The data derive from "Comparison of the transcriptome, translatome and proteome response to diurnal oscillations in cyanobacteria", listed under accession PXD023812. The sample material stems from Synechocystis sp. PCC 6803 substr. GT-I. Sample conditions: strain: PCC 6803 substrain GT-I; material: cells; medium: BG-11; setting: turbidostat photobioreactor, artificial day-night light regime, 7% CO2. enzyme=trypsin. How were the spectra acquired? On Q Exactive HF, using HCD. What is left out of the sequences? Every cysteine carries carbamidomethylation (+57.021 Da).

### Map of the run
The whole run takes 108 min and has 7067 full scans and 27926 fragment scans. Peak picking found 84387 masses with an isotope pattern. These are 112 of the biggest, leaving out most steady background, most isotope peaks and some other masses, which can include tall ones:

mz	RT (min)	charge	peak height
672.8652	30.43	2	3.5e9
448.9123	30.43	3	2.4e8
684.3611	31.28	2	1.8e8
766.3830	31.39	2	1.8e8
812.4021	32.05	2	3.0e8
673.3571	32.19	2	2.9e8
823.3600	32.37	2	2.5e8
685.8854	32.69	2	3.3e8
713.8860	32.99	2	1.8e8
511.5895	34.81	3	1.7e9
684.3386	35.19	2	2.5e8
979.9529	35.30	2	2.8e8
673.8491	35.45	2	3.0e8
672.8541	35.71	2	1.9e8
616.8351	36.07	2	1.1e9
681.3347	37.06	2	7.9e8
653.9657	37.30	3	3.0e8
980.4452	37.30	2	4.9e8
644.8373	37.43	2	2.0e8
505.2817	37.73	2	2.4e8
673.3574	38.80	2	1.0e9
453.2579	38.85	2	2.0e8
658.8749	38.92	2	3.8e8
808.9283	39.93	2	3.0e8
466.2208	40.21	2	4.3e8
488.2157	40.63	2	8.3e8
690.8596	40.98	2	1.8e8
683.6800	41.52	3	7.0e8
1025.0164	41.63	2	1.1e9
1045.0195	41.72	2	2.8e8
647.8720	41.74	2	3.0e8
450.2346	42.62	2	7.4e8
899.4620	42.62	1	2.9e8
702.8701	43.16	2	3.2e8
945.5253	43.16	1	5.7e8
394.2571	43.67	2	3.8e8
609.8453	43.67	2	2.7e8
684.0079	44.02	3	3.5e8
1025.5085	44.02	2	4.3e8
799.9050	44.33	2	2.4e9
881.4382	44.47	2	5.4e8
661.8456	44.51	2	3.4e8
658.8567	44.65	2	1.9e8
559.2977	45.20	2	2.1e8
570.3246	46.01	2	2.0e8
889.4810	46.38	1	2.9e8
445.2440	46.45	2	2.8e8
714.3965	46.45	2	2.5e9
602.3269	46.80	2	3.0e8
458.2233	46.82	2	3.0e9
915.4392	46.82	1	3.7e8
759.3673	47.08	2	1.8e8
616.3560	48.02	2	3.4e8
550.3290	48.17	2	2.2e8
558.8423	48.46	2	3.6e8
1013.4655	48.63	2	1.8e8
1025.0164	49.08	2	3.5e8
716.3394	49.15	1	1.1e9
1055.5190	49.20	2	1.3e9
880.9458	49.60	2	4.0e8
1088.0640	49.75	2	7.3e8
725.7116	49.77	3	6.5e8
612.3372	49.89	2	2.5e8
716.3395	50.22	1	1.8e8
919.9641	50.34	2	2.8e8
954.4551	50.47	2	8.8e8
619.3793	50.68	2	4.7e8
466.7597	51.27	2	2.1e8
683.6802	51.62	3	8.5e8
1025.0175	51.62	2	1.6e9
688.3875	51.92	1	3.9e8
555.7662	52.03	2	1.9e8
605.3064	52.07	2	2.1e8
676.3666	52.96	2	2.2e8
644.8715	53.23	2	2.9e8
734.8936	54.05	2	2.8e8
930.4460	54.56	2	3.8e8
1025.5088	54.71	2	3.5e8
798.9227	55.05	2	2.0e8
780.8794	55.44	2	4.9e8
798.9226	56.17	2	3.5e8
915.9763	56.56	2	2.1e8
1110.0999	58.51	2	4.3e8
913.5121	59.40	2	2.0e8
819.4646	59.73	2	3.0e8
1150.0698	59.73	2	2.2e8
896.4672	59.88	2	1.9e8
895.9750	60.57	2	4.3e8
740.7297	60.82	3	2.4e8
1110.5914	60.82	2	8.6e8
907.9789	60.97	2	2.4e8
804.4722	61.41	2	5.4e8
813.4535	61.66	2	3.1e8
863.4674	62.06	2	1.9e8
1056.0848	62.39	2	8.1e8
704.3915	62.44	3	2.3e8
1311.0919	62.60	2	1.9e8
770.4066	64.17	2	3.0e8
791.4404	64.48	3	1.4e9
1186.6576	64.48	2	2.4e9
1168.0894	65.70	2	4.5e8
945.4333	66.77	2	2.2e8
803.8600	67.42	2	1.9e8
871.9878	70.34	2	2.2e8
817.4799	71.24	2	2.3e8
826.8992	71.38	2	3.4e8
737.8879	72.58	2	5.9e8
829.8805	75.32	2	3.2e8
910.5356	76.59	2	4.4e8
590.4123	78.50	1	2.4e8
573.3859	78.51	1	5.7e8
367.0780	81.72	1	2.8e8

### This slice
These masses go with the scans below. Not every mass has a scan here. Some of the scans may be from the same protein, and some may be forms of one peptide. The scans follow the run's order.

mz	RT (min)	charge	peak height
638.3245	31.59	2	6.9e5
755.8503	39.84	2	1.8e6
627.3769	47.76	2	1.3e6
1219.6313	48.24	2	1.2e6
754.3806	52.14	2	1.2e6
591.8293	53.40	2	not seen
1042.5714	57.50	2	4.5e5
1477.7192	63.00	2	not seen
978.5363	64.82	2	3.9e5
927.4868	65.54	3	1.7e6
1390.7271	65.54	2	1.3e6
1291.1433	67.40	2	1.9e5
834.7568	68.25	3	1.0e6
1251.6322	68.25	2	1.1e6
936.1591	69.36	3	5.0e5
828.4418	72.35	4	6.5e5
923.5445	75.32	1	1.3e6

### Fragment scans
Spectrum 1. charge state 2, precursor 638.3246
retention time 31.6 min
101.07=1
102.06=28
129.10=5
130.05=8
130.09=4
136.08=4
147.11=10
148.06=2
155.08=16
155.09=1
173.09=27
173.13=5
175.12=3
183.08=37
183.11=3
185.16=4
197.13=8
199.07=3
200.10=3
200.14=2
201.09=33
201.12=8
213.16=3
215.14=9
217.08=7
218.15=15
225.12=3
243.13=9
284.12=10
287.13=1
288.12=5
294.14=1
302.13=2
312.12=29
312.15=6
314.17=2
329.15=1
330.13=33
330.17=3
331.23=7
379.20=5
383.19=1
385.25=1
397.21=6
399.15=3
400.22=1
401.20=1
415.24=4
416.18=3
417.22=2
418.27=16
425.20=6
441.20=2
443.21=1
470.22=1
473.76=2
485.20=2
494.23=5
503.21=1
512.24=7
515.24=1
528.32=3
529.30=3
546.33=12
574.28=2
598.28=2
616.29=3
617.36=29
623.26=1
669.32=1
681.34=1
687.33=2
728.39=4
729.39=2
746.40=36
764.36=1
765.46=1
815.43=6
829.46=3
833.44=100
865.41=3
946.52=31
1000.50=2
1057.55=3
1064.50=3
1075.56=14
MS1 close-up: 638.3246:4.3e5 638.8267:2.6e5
Candidates, best first:
  EAELSEAQSLAK [almost certain, 99%]
Protein: Sll1687 protein (sll1687, P73713)
Assigned peaks: 147.11 y1 +K, 218.15 y2 +A, 331.23 y3 +L, 418.27 y4 +S, 546.33 y5 +Q, 617.36 y6 +A, 746.40 y7 +E, 833.44 y8 +S, 417.22 y8++, 946.52 y9 +L, 473.76 y9++, 1075.56 y10 +E, 201.09 b2 +EA, 330.13 b3 +E, 443.21 b4 +L, 129.10 y1-H2O, 130.09 y1-NH3, 200.14 y2-H2O, 201.12 y2-NH3, 528.32 y5-H2O, 529.30 y5-NH3, 728.39 y7-H2O, 815.43 y8-H2O, 1057.55 y10-H2O, 183.08 b2-H2O, 312.12 b3-H2O, 425.20 b4-H2O, 512.24 b5-H2O, 102.06 a1, 173.09 a2, 302.13 a3, 199.07 int. SE-H2O, 200.10 int. AQ, 215.14 int. EL-CO, 217.08 int. SE, 225.12 int. EL-H2O, 243.13 int. EL, 287.13 int. AQS, 288.12 int. SEA, 312.15 int. ELS-H2O, 314.17 int. AEL, 329.15 int. EAQ, 330.17 int. ELS, 400.22 int. AQSL, 401.20 int. AELS, 416.18 int. SEAQ, 101.07 imm(Q)

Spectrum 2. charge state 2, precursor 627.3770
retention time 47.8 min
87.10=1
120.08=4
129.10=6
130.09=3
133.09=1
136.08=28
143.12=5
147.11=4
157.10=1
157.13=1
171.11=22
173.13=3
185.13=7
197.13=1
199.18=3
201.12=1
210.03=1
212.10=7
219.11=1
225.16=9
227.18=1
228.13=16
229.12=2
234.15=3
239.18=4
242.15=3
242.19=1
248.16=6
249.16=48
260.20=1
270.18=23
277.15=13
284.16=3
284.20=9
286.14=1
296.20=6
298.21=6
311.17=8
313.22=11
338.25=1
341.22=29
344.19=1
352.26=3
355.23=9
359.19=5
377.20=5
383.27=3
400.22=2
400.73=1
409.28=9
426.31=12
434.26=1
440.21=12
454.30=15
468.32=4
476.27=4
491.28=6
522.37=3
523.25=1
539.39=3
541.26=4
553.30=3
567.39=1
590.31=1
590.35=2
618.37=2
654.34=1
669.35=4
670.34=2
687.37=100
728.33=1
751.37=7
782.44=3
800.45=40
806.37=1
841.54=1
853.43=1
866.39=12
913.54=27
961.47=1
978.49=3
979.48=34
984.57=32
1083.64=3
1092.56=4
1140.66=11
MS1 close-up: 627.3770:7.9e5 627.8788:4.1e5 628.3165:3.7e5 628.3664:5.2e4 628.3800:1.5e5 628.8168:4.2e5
Candidates, best first:
  IGVALLPNVETK [almost certain, 99%]
Protein: Putative zinc metalloprotease slr1821 (slr1821, P73714)
Assigned peaks: 147.11 y1 +K, 248.16 y2 +T, 377.20 y3 +E, 476.27 y4 +V, 687.37 y6 +PN, 344.19 y6++, 800.45 y7 +L, 400.73 y7++, 913.54 y8 +L, 984.57 y9 +A, 1083.64 y10 +V, 1140.66 y11 +G, 171.11 b2 +IG, 270.18 b3 +V, 341.22 b4 +A, 454.30 b5 +L, 567.39 b6 +L, 129.10 y1-H2O, 130.09 y1-NH3, 359.19 y3-H2O, 669.35 y6-H2O, 670.34 y6-NH3, 782.44 y7-H2O, 143.12 a2, 242.19 a3, 313.22 a4, 426.31 a5, 539.39 a6, 618.37 prec-H2O++, 157.10 int. GV, 157.13 int. AL-CO, 185.13 int. AL, 199.18 int. LL-CO, 201.12 int. VE-CO, 212.10 int. PN, 227.18 int. LL, 228.13 int. GVA, 229.12 int. VE, 284.20 int. VAL, 298.21 int. ALL, 311.17 int. PNV, 440.21 int. PNVE, 541.26 int. PNVET

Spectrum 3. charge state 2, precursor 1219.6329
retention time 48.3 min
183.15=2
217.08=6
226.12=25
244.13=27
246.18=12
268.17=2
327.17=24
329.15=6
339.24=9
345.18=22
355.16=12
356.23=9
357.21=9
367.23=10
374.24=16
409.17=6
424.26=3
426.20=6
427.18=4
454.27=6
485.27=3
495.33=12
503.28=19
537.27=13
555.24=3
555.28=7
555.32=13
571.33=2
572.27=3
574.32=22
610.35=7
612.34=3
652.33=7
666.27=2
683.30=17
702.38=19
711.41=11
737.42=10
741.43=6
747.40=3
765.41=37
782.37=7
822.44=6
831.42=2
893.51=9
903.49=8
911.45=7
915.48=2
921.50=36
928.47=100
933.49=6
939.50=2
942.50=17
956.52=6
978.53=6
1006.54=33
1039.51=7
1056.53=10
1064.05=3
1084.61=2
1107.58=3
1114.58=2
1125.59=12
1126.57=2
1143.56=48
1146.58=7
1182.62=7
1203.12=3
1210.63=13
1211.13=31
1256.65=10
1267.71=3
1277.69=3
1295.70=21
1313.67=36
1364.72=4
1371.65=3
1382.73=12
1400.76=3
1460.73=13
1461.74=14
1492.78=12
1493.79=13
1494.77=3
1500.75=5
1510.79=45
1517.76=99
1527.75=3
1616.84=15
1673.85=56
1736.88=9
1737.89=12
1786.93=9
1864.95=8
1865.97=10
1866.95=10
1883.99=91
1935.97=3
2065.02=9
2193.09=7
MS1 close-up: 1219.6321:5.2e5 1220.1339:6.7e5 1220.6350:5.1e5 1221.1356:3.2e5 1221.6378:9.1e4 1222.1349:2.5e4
Candidates, best first:
  (pyro)-QVTDKPIGVGFGISQPEQAEQVK [almost certain, 99%]
Protein: Tryptophan synthase alpha chain (trpA, P77960)
Assigned peaks: 246.18 y2 +VK, 374.24 y3 +Q, 503.28 y4 +E, 574.32 y5 +A, 702.38 y6 +Q, 831.42 y7 +E, 928.47 y8 +P, 1056.53 y9 +Q, 1143.56 y10 +S, 1256.65 y11 +I, 1313.67 y12 +G, 1460.73 y13 +F, 1517.76 y14 +G, 1616.84 y15 +V, 1673.85 y16 +G, 1786.93 y17 +I, 1883.99 y18 +P, 942.50 y18++, 1006.54 y19++ +K, 1064.05 y20++ +D, 1114.58 y21++ +T, 427.18 b4, 555.28 b5 +K, 652.33 b6 +P, 765.41 b7 +I, 822.44 b8 +G, 921.50 b9 +V, 978.53 b10 +G, 1125.59 b11 +F, 1182.62 b12 +G, 1295.70 b13 +I, 1382.73 b14 +S, 1510.79 b15 +Q, 1736.88 b17 +PE, 1864.95 b18 +Q, 1935.97 b19 +A, 2065.02 b20 +E, 2193.09 b21 +Q, 1146.58 b22++ +V, 356.23 y3-H2O, 357.21 y3-NH3, 485.27 y4-H2O, 911.45 y8-NH3, 1039.51 y9-NH3, 1865.97 y18-H2O, 1866.95 y18-NH3, 933.49 y18-H2O++, 409.17 b4-H2O, 537.27 b5-H2O, 747.40 b7-H2O, 903.49 b9-H2O, 1107.58 b11-H2O, 1277.69 b13-H2O, 1364.72 b14-H2O, 1492.78 b15-H2O, 737.42 a7, 893.51 a9, 1267.71 a13, 1210.63 prec-H2O++, 1211.13 prec-NH3++, 217.08 int. TD, 226.12 int. QP, 244.13 int. DK, 268.17 int. PIG, 327.17 int. TDK-H2O, 329.15 int. EQA, 339.24 int. KPI, 345.18 int. TDK, 355.16 int. QPE, 367.23 int. PIGV, 424.26 int. PIGVG, 426.20 int. PEQA, 454.27 int. DKPI, 555.24 int. PEQAE, 571.33 int. PIGVGF, 683.30 int. PEQAEQ, 1461.74 y13 M+1, 1493.79 b15-H2O M+1, 1737.89 b17 M+1

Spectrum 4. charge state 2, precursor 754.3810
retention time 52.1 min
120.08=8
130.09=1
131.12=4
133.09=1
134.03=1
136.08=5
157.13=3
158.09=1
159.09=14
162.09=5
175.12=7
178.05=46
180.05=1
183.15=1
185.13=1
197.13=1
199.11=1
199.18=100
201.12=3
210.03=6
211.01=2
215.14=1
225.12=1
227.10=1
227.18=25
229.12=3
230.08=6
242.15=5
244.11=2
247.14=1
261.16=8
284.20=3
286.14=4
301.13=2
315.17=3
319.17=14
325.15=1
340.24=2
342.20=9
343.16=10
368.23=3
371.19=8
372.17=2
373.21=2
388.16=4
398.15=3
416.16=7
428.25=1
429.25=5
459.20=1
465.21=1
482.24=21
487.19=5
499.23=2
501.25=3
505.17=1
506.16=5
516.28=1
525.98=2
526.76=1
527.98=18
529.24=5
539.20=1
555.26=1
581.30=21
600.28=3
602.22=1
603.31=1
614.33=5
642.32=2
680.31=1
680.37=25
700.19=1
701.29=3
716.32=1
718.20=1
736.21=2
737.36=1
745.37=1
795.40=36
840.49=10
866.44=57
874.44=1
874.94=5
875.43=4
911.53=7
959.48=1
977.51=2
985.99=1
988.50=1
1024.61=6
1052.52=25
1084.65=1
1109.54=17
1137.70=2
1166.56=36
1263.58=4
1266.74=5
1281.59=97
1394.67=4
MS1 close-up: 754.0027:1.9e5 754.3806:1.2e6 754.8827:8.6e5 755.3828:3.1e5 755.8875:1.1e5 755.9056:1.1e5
Candidates, best first:
  LIDGGWADVVYGSR [almost certain, 99%]
Protein: Sll1020 protein (sll1020, P72930)
Assigned peaks: 175.12 y1 +R, 319.17 y3 +GS, 482.24 y4 +Y, 581.30 y5 +V, 680.37 y6 +V, 795.40 y7 +D, 866.44 y8 +A, 1052.52 y9 +W, 526.76 y9++, 1109.54 y10 +G, 1166.56 y11 +G, 1281.59 y12 +D, 1394.67 y13 +I, 227.18 b2 +LI, 342.20 b3 +D, 642.32 b6 +GGW, 158.09 y1-NH3, 465.21 y4-NH3, 1263.58 y12-H2O, 199.18 a2, 614.33 a6, 745.37 prec-H2O++, 201.12 int. ID-CO, 229.12 int. ID, 230.08 int. DGG, 244.11 int. GW, 286.14 int. IDG, 301.13 int. GGW, 343.16 int. IDGG, 372.17 int. GGWA, 416.16 int. DGGW, 136.08 imm(Y), 159.09 imm(W)

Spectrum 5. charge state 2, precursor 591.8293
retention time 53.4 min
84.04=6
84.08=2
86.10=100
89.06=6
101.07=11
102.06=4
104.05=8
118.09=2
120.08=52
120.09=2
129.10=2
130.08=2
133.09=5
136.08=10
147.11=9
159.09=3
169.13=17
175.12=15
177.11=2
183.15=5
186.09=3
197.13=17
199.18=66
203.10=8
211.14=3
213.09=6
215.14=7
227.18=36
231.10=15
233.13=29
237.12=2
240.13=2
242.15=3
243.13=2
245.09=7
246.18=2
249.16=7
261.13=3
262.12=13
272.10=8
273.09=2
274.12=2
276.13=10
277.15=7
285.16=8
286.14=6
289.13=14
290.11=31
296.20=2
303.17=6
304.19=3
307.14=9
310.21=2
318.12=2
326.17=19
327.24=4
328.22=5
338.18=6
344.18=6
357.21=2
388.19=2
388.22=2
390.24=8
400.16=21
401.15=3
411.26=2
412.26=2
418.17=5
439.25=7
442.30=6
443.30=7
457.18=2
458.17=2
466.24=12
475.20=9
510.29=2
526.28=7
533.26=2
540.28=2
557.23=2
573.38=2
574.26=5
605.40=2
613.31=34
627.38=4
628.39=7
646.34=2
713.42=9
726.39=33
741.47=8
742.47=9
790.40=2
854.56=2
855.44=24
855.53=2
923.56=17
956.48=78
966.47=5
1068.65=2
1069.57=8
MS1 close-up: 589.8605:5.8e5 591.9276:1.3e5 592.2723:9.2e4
Candidates, best first:
  LLTELFQYR [almost certain, 99%]
Protein: Putative gluconeogenesis factor (sll0154, Q55575)
Assigned peaks: 175.12 y1 +R, 338.18 y2 +Y, 466.24 y3 +Q, 613.31 y4 +F, 726.39 y5 +L, 855.44 y6 +E, 956.48 y7 +T, 1069.57 y8 +L, 227.18 b2 +LL, 328.22 b3 +T, 526.28 y8-H2O++, 310.21 b3-H2O, 439.25 b4-H2O, 199.18 a2, 197.13 int. LT-H2O, 203.10 int. TE-CO, 213.09 int. TE-H2O, 215.14 int. LT, 231.10 int. TE, 243.13 int. EL, 276.13 int. FQ, 326.17 int. LTE-H2O, 344.18 int. LTE, 84.04 imm(E-H2O), 86.10 imm(L/I), 101.07 imm(Q), 102.06 imm(E), 120.08 imm(F), 136.08 imm(Y)

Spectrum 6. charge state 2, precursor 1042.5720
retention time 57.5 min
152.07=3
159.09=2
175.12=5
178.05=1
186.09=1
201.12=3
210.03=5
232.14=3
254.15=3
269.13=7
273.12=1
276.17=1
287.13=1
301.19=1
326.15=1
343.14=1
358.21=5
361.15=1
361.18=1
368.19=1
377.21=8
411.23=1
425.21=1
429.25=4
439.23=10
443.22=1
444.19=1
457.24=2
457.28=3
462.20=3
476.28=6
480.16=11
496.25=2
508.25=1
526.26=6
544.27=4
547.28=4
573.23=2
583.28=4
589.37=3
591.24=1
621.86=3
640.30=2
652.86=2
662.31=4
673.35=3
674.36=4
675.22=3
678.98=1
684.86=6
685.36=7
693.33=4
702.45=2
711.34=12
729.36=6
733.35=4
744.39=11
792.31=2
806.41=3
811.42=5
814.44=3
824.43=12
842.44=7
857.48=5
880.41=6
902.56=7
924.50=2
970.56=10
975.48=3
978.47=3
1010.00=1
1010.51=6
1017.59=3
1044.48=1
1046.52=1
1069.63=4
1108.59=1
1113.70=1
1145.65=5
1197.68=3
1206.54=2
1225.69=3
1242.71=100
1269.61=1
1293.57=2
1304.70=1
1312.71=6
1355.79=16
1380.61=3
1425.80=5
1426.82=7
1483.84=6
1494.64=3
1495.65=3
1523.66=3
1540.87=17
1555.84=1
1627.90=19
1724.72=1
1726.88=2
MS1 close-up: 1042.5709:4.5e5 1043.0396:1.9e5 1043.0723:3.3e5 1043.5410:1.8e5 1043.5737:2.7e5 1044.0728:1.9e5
Candidates, best first:
  GAGTGLSGGALPGADSLLIVTTR [almost certain, 99%]
Protein: Glycolate oxidase subunit GlcD (glcD, Q55124)
Assigned peaks: 175.12 y1 +R, 276.17 y2 +T, 377.21 y3 +T, 476.28 y4 +V, 589.37 y5 +I, 702.45 y6 +L, 902.56 y8 +SL, 1017.59 y9 +D, 1145.65 y11 +GA, 1242.71 y12 +P, 621.86 y12++, 1355.79 y13 +L, 1426.82 y14 +A, 1483.84 y15 +G, 1540.87 y16 +G, 1627.90 y17 +S, 186.09 b3 +GAG, 287.13 b4 +T, 457.24 b6 +GL, 544.27 b7 +S, 729.36 b10 +GGA, 842.44 b11 +L, 1269.61 b16, 1225.69 y12-NH3, 269.13 b4-H2O, 326.15 b5-H2O, 439.23 b6-H2O, 526.26 b7-H2O, 583.28 b8-H2O, 640.30 b9-H2O, 711.34 b10-H2O, 824.43 b11-H2O, 429.25 a6, 814.44 a11, 201.12 int. LS, 273.12 int. SGGA

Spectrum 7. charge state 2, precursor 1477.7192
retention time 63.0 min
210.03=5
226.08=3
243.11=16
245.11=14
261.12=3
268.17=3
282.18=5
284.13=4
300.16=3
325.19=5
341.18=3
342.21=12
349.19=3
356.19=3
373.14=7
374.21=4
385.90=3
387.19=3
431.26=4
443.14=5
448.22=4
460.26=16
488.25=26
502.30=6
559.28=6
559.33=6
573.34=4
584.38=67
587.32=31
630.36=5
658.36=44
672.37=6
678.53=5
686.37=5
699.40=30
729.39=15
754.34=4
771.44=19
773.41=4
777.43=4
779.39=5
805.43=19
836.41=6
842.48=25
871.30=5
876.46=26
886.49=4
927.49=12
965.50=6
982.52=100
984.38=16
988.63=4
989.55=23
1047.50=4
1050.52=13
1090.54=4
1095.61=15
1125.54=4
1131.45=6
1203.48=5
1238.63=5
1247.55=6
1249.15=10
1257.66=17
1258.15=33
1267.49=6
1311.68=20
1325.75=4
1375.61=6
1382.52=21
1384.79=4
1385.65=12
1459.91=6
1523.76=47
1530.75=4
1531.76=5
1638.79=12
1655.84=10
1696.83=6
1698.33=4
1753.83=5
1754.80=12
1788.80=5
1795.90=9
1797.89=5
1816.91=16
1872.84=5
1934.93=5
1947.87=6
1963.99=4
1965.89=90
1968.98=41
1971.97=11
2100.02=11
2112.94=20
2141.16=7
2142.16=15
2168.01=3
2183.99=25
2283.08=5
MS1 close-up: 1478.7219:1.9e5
Candidates, best first:
  AIPLGGYVAFPDDDPDSEIPADDPNLLK [almost certain, 99%]
Protein: Putative zinc metalloprotease slr1821 (slr1821, P73714)
Assigned peaks: 584.38 y5, 699.40 y6 +D, 982.52 y9 +PAD, 1095.61 y10 +I, 1311.68 y12 +SE, 1523.76 y14 +PD, 1638.79 y15 +D, 1753.83 y16 +D, 1965.89 y18 +PD, 2112.94 y19 +F, 2183.99 y20 +A, 2283.08 y21 +V, 1385.65 y26++, 282.18 b3 +AIP, 672.37 b7, 771.44 b8 +V, 842.48 b9 +A, 989.55 b10 +F, 965.50 y9-NH3, 1947.87 y18-H2O, 268.17 int. PLG, 284.13 int. PAD, 325.19 int. PNL, 443.14 int. PDDD, 488.25 int. PLGGY, 587.32 int. PLGGYV

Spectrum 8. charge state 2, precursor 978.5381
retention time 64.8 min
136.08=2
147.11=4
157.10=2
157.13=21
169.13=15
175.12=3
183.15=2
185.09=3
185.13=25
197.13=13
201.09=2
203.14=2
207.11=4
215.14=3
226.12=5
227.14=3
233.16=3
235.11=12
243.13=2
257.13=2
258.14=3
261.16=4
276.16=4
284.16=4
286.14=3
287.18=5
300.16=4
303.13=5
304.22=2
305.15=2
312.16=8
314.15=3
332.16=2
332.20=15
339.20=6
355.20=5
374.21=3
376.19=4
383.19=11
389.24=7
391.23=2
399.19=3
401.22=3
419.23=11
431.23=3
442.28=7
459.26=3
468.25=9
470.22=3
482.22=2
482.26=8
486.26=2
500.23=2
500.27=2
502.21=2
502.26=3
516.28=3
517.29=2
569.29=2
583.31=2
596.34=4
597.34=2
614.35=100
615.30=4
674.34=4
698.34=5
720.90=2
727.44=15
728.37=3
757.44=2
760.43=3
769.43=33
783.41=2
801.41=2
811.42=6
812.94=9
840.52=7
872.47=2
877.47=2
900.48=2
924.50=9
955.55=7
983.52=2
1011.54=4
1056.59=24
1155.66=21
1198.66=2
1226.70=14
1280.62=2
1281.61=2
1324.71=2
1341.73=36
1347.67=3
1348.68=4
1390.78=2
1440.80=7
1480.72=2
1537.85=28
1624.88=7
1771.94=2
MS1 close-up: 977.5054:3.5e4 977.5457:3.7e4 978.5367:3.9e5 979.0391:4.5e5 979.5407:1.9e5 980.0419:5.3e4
Candidates, best first:
  AIFSPVN(deam)AVTDIIPQLEK [almost certain, 99%]
Protein: Glycolate oxidase subunit GlcD (glcD, Q55124)
Assigned peaks: 147.11 y1 +K, 276.16 y2 +E, 389.24 y3 +L, 517.29 y4 +Q, 614.35 y5 +P, 727.44 y6 +I, 840.52 y7 +I, 955.55 y8 +D, 1056.59 y9 +T, 1155.66 y10 +V, 1226.70 y11 +A, 1341.73 y12 +N(deam), 1440.80 y13 +V, 720.90 y13++, 1537.85 y14 +P, 769.43 y14++, 1624.88 y15 +S, 812.94 y15++, 1771.94 y16 +F, 185.13 b2 +AI, 332.20 b3 +F, 419.23 b4 +S, 516.28 b5 +P, 801.41 b8 +VN(deam)A, 900.48 b9 +V, 258.14 y2-H2O, 500.27 y4-NH3, 596.34 y5-H2O, 760.43 y14-H2O++, 877.47 y16-H2O++, 401.22 b4-H2O, 597.34 b6-H2O, 983.52 b10-H2O, 1324.71 b13-H2O, 157.13 a2, 391.23 a4, 157.10 int. SP-CO, 169.13 int. PV-CO, 185.09 int. SP, 197.13 int. PV, 207.11 int. FS-CO, 215.14 int. LE-CO, 226.12 int. PQ, 233.16 int. IF-CO, 235.11 int. FS, 243.13 int. LE, 261.16 int. IF, 284.16 int. SPV, 286.14 int. VN(deam)A, 312.16 int. PVN(deam), 314.15 int. FSP-H2O, 332.16 int. FSP, 339.20 int. IPQ, 383.19 int. PVN(deam)A, 399.19 int. SPVN(deam), 431.23 int. FSPV, 468.25 int. PQLE, 482.26 int. PVN(deam)AV, 583.31 int. PVN(deam)AVT

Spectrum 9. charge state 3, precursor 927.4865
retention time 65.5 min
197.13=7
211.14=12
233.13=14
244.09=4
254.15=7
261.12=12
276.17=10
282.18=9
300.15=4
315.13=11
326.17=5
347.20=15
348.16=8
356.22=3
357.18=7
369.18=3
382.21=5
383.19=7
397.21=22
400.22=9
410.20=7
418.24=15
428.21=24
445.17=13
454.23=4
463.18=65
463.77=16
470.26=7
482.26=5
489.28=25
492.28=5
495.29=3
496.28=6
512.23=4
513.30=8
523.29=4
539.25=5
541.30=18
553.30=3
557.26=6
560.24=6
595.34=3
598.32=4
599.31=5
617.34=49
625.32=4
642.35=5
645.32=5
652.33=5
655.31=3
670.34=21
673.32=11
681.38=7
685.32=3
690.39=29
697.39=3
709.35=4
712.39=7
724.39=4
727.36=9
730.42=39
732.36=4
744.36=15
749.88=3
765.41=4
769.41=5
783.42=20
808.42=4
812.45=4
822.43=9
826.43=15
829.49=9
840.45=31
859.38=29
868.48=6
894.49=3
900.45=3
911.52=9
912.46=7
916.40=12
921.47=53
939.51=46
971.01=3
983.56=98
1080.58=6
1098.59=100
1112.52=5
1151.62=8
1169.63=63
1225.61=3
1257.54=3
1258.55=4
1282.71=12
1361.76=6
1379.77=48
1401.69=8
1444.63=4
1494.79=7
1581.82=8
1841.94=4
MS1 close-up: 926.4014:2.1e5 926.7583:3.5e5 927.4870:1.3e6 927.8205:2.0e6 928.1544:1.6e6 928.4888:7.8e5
Candidates, best first:
  AGADLIELGVPYSDPLADGPVIQAAATR [almost certain, 99%]
Protein: Tryptophan synthase alpha chain (trpA, P77960)
Assigned peaks: 276.17 y2 +TR, 347.20 y3 +A, 418.24 y4 +A, 489.28 y5 +A, 617.34 y6 +Q, 730.42 y7 +I, 829.49 y8 +V, 463.77 y9++ +P, 983.56 y10 +G, 492.28 y10++, 1098.59 y11 +D, 1169.63 y12 +A, 1282.71 y13 +L, 1379.77 y14 +P, 690.39 y14++, 1494.79 y15 +D, 1581.82 y16 +S, 1841.94 y18 +PY, 921.47 y18++, 971.01 y19++ +V, 315.13 b4, 428.21 b5 +L, 541.30 b6 +I, 670.34 b7 +E, 783.42 b8 +L, 840.45 b9 +G, 939.51 b10 +V, 1401.69 b14, 812.45 y8-NH3, 1080.58 y11-H2O, 1151.62 y12-H2O, 1361.76 y14-H2O, 681.38 y14-H2O++, 410.20 b5-H2O, 523.29 b6-H2O, 652.33 b7-H2O, 765.41 b8-H2O, 822.43 b9-H2O, 400.22 a5, 513.30 a6, 642.35 a7, 911.52 a10, 197.13 int. VP, 211.14 int. PL, 233.13 int. PY-CO, 244.09 int. GAD, 254.15 int. GVP, 261.12 int. PY, 282.18 int. PLA, 300.15 int. ADL, 326.17 int. DPL, 348.16 int. PYS, 356.22 int. LIE, 357.18 int. GADL, 369.18 int. DGPV, 397.21 int. DPLA, 454.23 int. PLADG, 463.18 int. PYSD, 560.24 int. PYSDP, 673.32 int. PYSDPL

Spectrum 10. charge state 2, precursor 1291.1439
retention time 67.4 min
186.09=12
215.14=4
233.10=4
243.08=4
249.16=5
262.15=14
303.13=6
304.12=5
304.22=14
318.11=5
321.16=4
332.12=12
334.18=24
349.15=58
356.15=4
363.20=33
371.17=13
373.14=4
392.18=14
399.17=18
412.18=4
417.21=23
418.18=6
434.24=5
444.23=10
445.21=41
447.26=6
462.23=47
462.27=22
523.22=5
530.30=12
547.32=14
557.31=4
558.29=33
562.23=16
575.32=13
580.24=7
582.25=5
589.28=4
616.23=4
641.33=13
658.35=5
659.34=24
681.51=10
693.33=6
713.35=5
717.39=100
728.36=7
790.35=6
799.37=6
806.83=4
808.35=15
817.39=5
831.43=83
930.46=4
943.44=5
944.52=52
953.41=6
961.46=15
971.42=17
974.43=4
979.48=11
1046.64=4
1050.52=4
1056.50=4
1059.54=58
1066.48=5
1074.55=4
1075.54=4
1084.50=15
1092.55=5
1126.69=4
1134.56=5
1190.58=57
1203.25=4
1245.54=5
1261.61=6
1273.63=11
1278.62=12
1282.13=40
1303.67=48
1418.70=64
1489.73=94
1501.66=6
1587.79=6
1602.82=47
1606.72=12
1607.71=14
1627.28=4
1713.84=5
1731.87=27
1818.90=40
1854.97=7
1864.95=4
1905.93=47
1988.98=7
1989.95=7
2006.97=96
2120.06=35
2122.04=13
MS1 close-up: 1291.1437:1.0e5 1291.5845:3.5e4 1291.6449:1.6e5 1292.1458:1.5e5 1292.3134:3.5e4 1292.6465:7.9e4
Candidates, best first:
  QGYLITSSELADLMDINPSAVTSR [almost certain, 99%]
Protein: Ssl1918 protein (ssl1918, P73031)
Assigned peaks: 262.15 y2 +SR, 363.20 y3 +T, 462.27 y4 +V, 717.39 y7 +PSA, 831.43 y8 +N, 944.52 y9 +I, 1059.54 y10 +D, 1190.58 y11 +M, 1303.67 y12 +L, 1418.70 y13 +D, 1489.73 y14 +A, 1602.82 y15 +L, 1731.87 y16 +E, 1818.90 y17 +S, 1905.93 y18 +S, 2006.97 y19 +T, 186.09 b2 +QG, 349.15 b3 +Y, 462.23 b4 +L, 575.32 b5 +I, 979.48 b9, 1092.55 b10 +L, 1278.62 b12 +AD, 1713.84 y16-H2O, 1988.98 y19-H2O, 1989.95 y19-NH3, 332.12 b3-NH3, 444.23 b4-H2O, 445.21 b4-NH3, 557.31 b5-H2O, 558.29 b5-NH3, 658.35 b6-H2O, 659.34 b6-NH3, 961.46 b9-H2O, 1074.55 b10-H2O, 1075.54 b10-NH3, 321.16 a3, 434.24 a4, 547.32 a5, 1282.13 prec-H2O++, 215.14 int. IT, 304.12 int. SSE, 334.18 int. GYL, 447.26 int. GYLI

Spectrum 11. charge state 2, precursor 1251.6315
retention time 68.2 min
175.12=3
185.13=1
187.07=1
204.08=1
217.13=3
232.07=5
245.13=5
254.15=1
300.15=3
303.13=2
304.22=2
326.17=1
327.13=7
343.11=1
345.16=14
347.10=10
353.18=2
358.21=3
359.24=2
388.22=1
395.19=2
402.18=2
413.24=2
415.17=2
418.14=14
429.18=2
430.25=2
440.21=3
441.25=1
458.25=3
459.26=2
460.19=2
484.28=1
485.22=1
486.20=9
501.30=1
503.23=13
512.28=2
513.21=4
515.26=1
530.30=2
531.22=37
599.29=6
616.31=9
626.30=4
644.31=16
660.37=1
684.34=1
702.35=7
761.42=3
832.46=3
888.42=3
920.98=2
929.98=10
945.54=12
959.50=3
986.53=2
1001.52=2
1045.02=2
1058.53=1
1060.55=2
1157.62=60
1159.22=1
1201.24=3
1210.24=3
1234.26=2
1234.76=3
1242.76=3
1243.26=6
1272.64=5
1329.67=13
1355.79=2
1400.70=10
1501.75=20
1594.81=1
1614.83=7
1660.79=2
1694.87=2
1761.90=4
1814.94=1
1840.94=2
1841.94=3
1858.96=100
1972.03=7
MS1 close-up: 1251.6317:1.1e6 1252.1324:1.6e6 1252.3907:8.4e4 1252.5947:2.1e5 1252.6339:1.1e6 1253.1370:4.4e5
Candidates, best first:
  GECALIPFLTAGDPDLATTAEALR [almost certain, 99%]
Protein: Tryptophan synthase alpha chain (trpA, P77960)
Assigned peaks: 175.12 y1 +R, 359.24 y3 +AL, 660.37 y6 +TAE, 761.42 y7 +T, 832.46 y8 +A, 945.54 y9 +L, 1157.62 y11 +PD, 1272.64 y12 +D, 1329.67 y13 +G, 1400.70 y14 +A, 1501.75 y15 +T, 1614.83 y16 +L, 1761.90 y17 +F, 1858.96 y18 +P, 929.98 y18++, 1972.03 y19 +I, 986.53 y19++, 187.07 b2 +GE, 347.10 b3 +C, 418.14 b4 +A, 531.22 b5 +L, 644.31 b6 +I, 888.42 b8 +PF, 1001.52 b9 +L, 1840.94 y18-H2O, 1841.94 y18-NH3, 920.98 y18-H2O++, 513.21 b5-H2O, 626.30 b6-H2O, 503.23 a5, 616.31 a6, 185.13 int. AL, 204.08 int. CA-CO, 217.13 int. PF-CO, 232.07 int. CA, 245.13 int. PF, 300.15 int. DLA, 326.17 int. PDL, 345.16 int. CAL, 358.21 int. IPF, 458.25 int. CALI, 459.26 int. PFLT, 530.30 int. PFLTA

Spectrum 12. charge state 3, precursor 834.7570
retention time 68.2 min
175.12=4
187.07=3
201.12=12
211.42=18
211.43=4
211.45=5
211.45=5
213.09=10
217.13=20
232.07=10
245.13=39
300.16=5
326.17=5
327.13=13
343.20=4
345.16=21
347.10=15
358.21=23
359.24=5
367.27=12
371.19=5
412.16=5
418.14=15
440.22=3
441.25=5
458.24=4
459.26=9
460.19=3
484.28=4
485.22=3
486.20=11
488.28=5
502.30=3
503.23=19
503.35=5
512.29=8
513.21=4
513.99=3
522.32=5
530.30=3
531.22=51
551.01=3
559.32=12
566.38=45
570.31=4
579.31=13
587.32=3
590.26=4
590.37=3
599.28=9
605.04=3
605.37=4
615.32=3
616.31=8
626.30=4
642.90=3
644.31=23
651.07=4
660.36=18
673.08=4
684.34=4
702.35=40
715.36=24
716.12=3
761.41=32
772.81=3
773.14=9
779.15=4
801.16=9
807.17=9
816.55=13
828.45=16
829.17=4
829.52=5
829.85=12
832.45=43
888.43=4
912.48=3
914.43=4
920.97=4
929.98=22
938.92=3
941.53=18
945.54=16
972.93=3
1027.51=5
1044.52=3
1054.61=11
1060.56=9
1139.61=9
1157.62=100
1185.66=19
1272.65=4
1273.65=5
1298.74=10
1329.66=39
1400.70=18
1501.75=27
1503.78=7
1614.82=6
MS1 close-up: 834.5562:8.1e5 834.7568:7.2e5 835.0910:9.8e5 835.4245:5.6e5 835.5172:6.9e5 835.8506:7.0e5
Same neutral mass as scan 11, in a different charge state and at about the same time. Recurring here: that scan's y9, y11, y12, y13, y14, y15, y16 and y18++.
Candidates, best first:
  GECALIPFLTAGDPDLATTAEALR [almost certain, 99%]
Protein: Tryptophan synthase alpha chain (trpA, P77960)
Assigned peaks: 175.12 y1 +R, 359.24 y3 +AL, 488.28 y4 +E, 559.32 y5 +A, 660.36 y6 +T, 761.41 y7 +T, 832.45 y8 +A, 945.54 y9 +L, 1060.56 y10 +D, 1157.62 y11 +P, 579.31 y11++, 1272.65 y12 +D, 1329.66 y13 +G, 1400.70 y14 +A, 1501.75 y15 +T, 1614.82 y16 +L, 929.98 y18++ +PF, 187.07 b2 +GE, 347.10 b3 +C, 418.14 b4 +A, 531.22 b5 +L, 644.31 b6 +I, 888.43 b8 +PF, 1139.61 y11-H2O, 570.31 y11-H2O++, 920.97 y18-H2O++, 513.21 b5-H2O, 626.30 b6-H2O, 503.23 a5, 616.31 a6, 213.09 int. DP, 217.13 int. PF-CO, 232.07 int. CA, 245.13 int. PF, 300.16 int. DLA, 326.17 int. PDL, 343.20 int. LTAG, 345.16 int. CAL, 358.21 int. IPF, 458.24 int. CALI, 459.26 int. PFLT, 530.30 int. PFLTA, 587.32 int. PFLTAG, 1273.65 y12 M+1

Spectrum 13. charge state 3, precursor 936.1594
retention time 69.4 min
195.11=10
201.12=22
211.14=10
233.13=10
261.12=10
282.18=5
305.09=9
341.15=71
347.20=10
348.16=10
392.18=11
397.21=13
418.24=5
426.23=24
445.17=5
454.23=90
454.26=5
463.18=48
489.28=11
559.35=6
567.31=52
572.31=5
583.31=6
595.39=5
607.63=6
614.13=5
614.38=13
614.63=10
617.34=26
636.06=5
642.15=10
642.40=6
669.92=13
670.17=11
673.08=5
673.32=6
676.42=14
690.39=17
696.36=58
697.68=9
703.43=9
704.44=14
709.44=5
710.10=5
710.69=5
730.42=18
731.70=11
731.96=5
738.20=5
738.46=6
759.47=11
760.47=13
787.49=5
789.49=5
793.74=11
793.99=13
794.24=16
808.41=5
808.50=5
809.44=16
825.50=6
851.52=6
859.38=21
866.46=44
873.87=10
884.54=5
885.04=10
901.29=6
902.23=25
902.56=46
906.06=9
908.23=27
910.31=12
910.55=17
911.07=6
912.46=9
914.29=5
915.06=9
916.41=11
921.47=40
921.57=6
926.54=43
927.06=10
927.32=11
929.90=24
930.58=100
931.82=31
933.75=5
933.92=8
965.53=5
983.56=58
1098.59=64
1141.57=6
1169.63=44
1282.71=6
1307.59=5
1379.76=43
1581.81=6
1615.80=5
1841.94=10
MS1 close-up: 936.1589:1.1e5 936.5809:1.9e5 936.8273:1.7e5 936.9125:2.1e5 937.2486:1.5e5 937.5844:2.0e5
Compared with scan 9, the neutral mass is about 26.02 Da heavier. Shared peaks include scan 9's y11, y12, y13, y14, y14++, y16, y18 and y18++. Moved by the same mass: scan 9's b4 to 341.15, b5 to 454.23, b6 to 567.31, b7 to 696.36, b8 to 809.44.
Candidates, best first:
  (+26)-AGADLIELGVPYSDPLADGPVIQAAATR [highly likely, 90%]
Protein: Tryptophan synthase alpha chain (trpA, P77960)
Assigned peaks: 347.20 y3 +ATR, 418.24 y4 +A, 489.28 y5 +A, 617.34 y6 +Q, 730.42 y7 +I, 926.54 y9 +PV, 983.56 y10 +G, 1098.59 y11 +D, 1169.63 y12 +A, 1282.71 y13 +L, 1379.76 y14 +P, 690.39 y14++, 1581.81 y16 +SD, 1841.94 y18 +PY, 921.47 y18++, 341.15 b4, 454.23 b5 +L, 567.31 b6 +I, 696.36 b7 +E, 809.44 b8 +L, 866.46 b9 +G, 965.53 b10 +V, 912.46 y18-H2O++, 426.23 a5, 211.14 int. PL, 233.13 int. PY-CO, 261.12 int. PY, 282.18 int. PLA, 348.16 int. PYS, 397.21 int. DPLA, 463.18 int. PYSD, 673.32 int. PYSDPL

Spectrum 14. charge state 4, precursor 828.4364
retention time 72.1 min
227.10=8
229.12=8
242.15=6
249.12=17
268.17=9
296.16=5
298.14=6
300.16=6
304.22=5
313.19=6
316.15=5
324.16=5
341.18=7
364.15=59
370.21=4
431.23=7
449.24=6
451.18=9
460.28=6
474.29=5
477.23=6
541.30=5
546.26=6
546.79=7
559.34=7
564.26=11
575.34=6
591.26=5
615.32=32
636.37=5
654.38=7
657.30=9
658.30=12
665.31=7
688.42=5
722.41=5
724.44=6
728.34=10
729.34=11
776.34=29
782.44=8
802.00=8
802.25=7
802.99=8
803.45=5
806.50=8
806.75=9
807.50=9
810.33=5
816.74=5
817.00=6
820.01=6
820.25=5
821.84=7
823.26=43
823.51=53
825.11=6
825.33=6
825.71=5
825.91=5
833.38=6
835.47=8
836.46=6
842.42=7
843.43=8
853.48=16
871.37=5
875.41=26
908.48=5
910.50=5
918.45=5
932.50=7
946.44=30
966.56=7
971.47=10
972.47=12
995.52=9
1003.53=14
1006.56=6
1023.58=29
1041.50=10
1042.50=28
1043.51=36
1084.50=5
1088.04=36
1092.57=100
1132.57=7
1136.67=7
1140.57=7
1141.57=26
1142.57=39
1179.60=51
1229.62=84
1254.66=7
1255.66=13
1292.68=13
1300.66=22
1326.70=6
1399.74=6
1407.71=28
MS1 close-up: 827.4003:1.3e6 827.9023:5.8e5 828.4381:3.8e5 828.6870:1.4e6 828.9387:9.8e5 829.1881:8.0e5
Candidates, best first: not identified

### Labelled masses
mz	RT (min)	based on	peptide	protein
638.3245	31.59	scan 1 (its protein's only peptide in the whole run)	EAELSEAQSLAK	Sll1687 protein (P73713) (rests on one peptide)
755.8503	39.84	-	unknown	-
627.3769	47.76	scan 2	IGVALLPNVETK	slr1821
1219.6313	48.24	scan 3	(pyro)-QVTDKPIGVGFGISQPEQAEQVK	trpA
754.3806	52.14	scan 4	LIDGGWADVVYGSR	Sll1020 protein (P72930)
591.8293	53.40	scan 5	LLTELFQYR	sll0154
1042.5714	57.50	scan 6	GAGTGLSGGALPGADSLLIVTTR	glcD
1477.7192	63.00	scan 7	AIPLGGYVAFPDDDPDSEIPADDPNLLK	slr1821
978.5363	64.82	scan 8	AIFSPVN(deam)AVTDIIPQLEK	glcD
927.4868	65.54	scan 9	AGADLIELGVPYSDPLADGPVIQAAATR	trpA
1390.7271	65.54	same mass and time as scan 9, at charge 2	AGADLIELGVPYSDPLADGPVIQAAATR	trpA
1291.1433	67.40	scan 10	QGYLITSSELADLMDINPSAVTSR	Ssl1918 protein (P73031)
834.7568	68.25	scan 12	GECALIPFLTAGDPDLATTAEALR	trpA
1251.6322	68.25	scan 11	GECALIPFLTAGDPDLATTAEALR	trpA
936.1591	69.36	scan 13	(+26)-AGADLIELGVPYSDPLADGPVIQAAATR	trpA
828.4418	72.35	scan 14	unknown	-
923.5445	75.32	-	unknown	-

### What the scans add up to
- Scans 2 and 7: 2 peptides of Putative zinc metalloprotease slr1821 (slr1821, P73714). These scans cover residues 60-87 and 208-219 of its 366 residues.
- Scans 3, 9, 11, 12 and 13: 3 peptides of Tryptophan synthase alpha chain (trpA, P77960). These scans cover residues 15-38, 43-70 and 201-223 of its 264 residues.
- Scans 6 and 8: 2 peptides of Glycolate oxidase subunit GlcD (glcD, Q55124). These scans cover residues 2-19 and 78-100 of its 492 residues.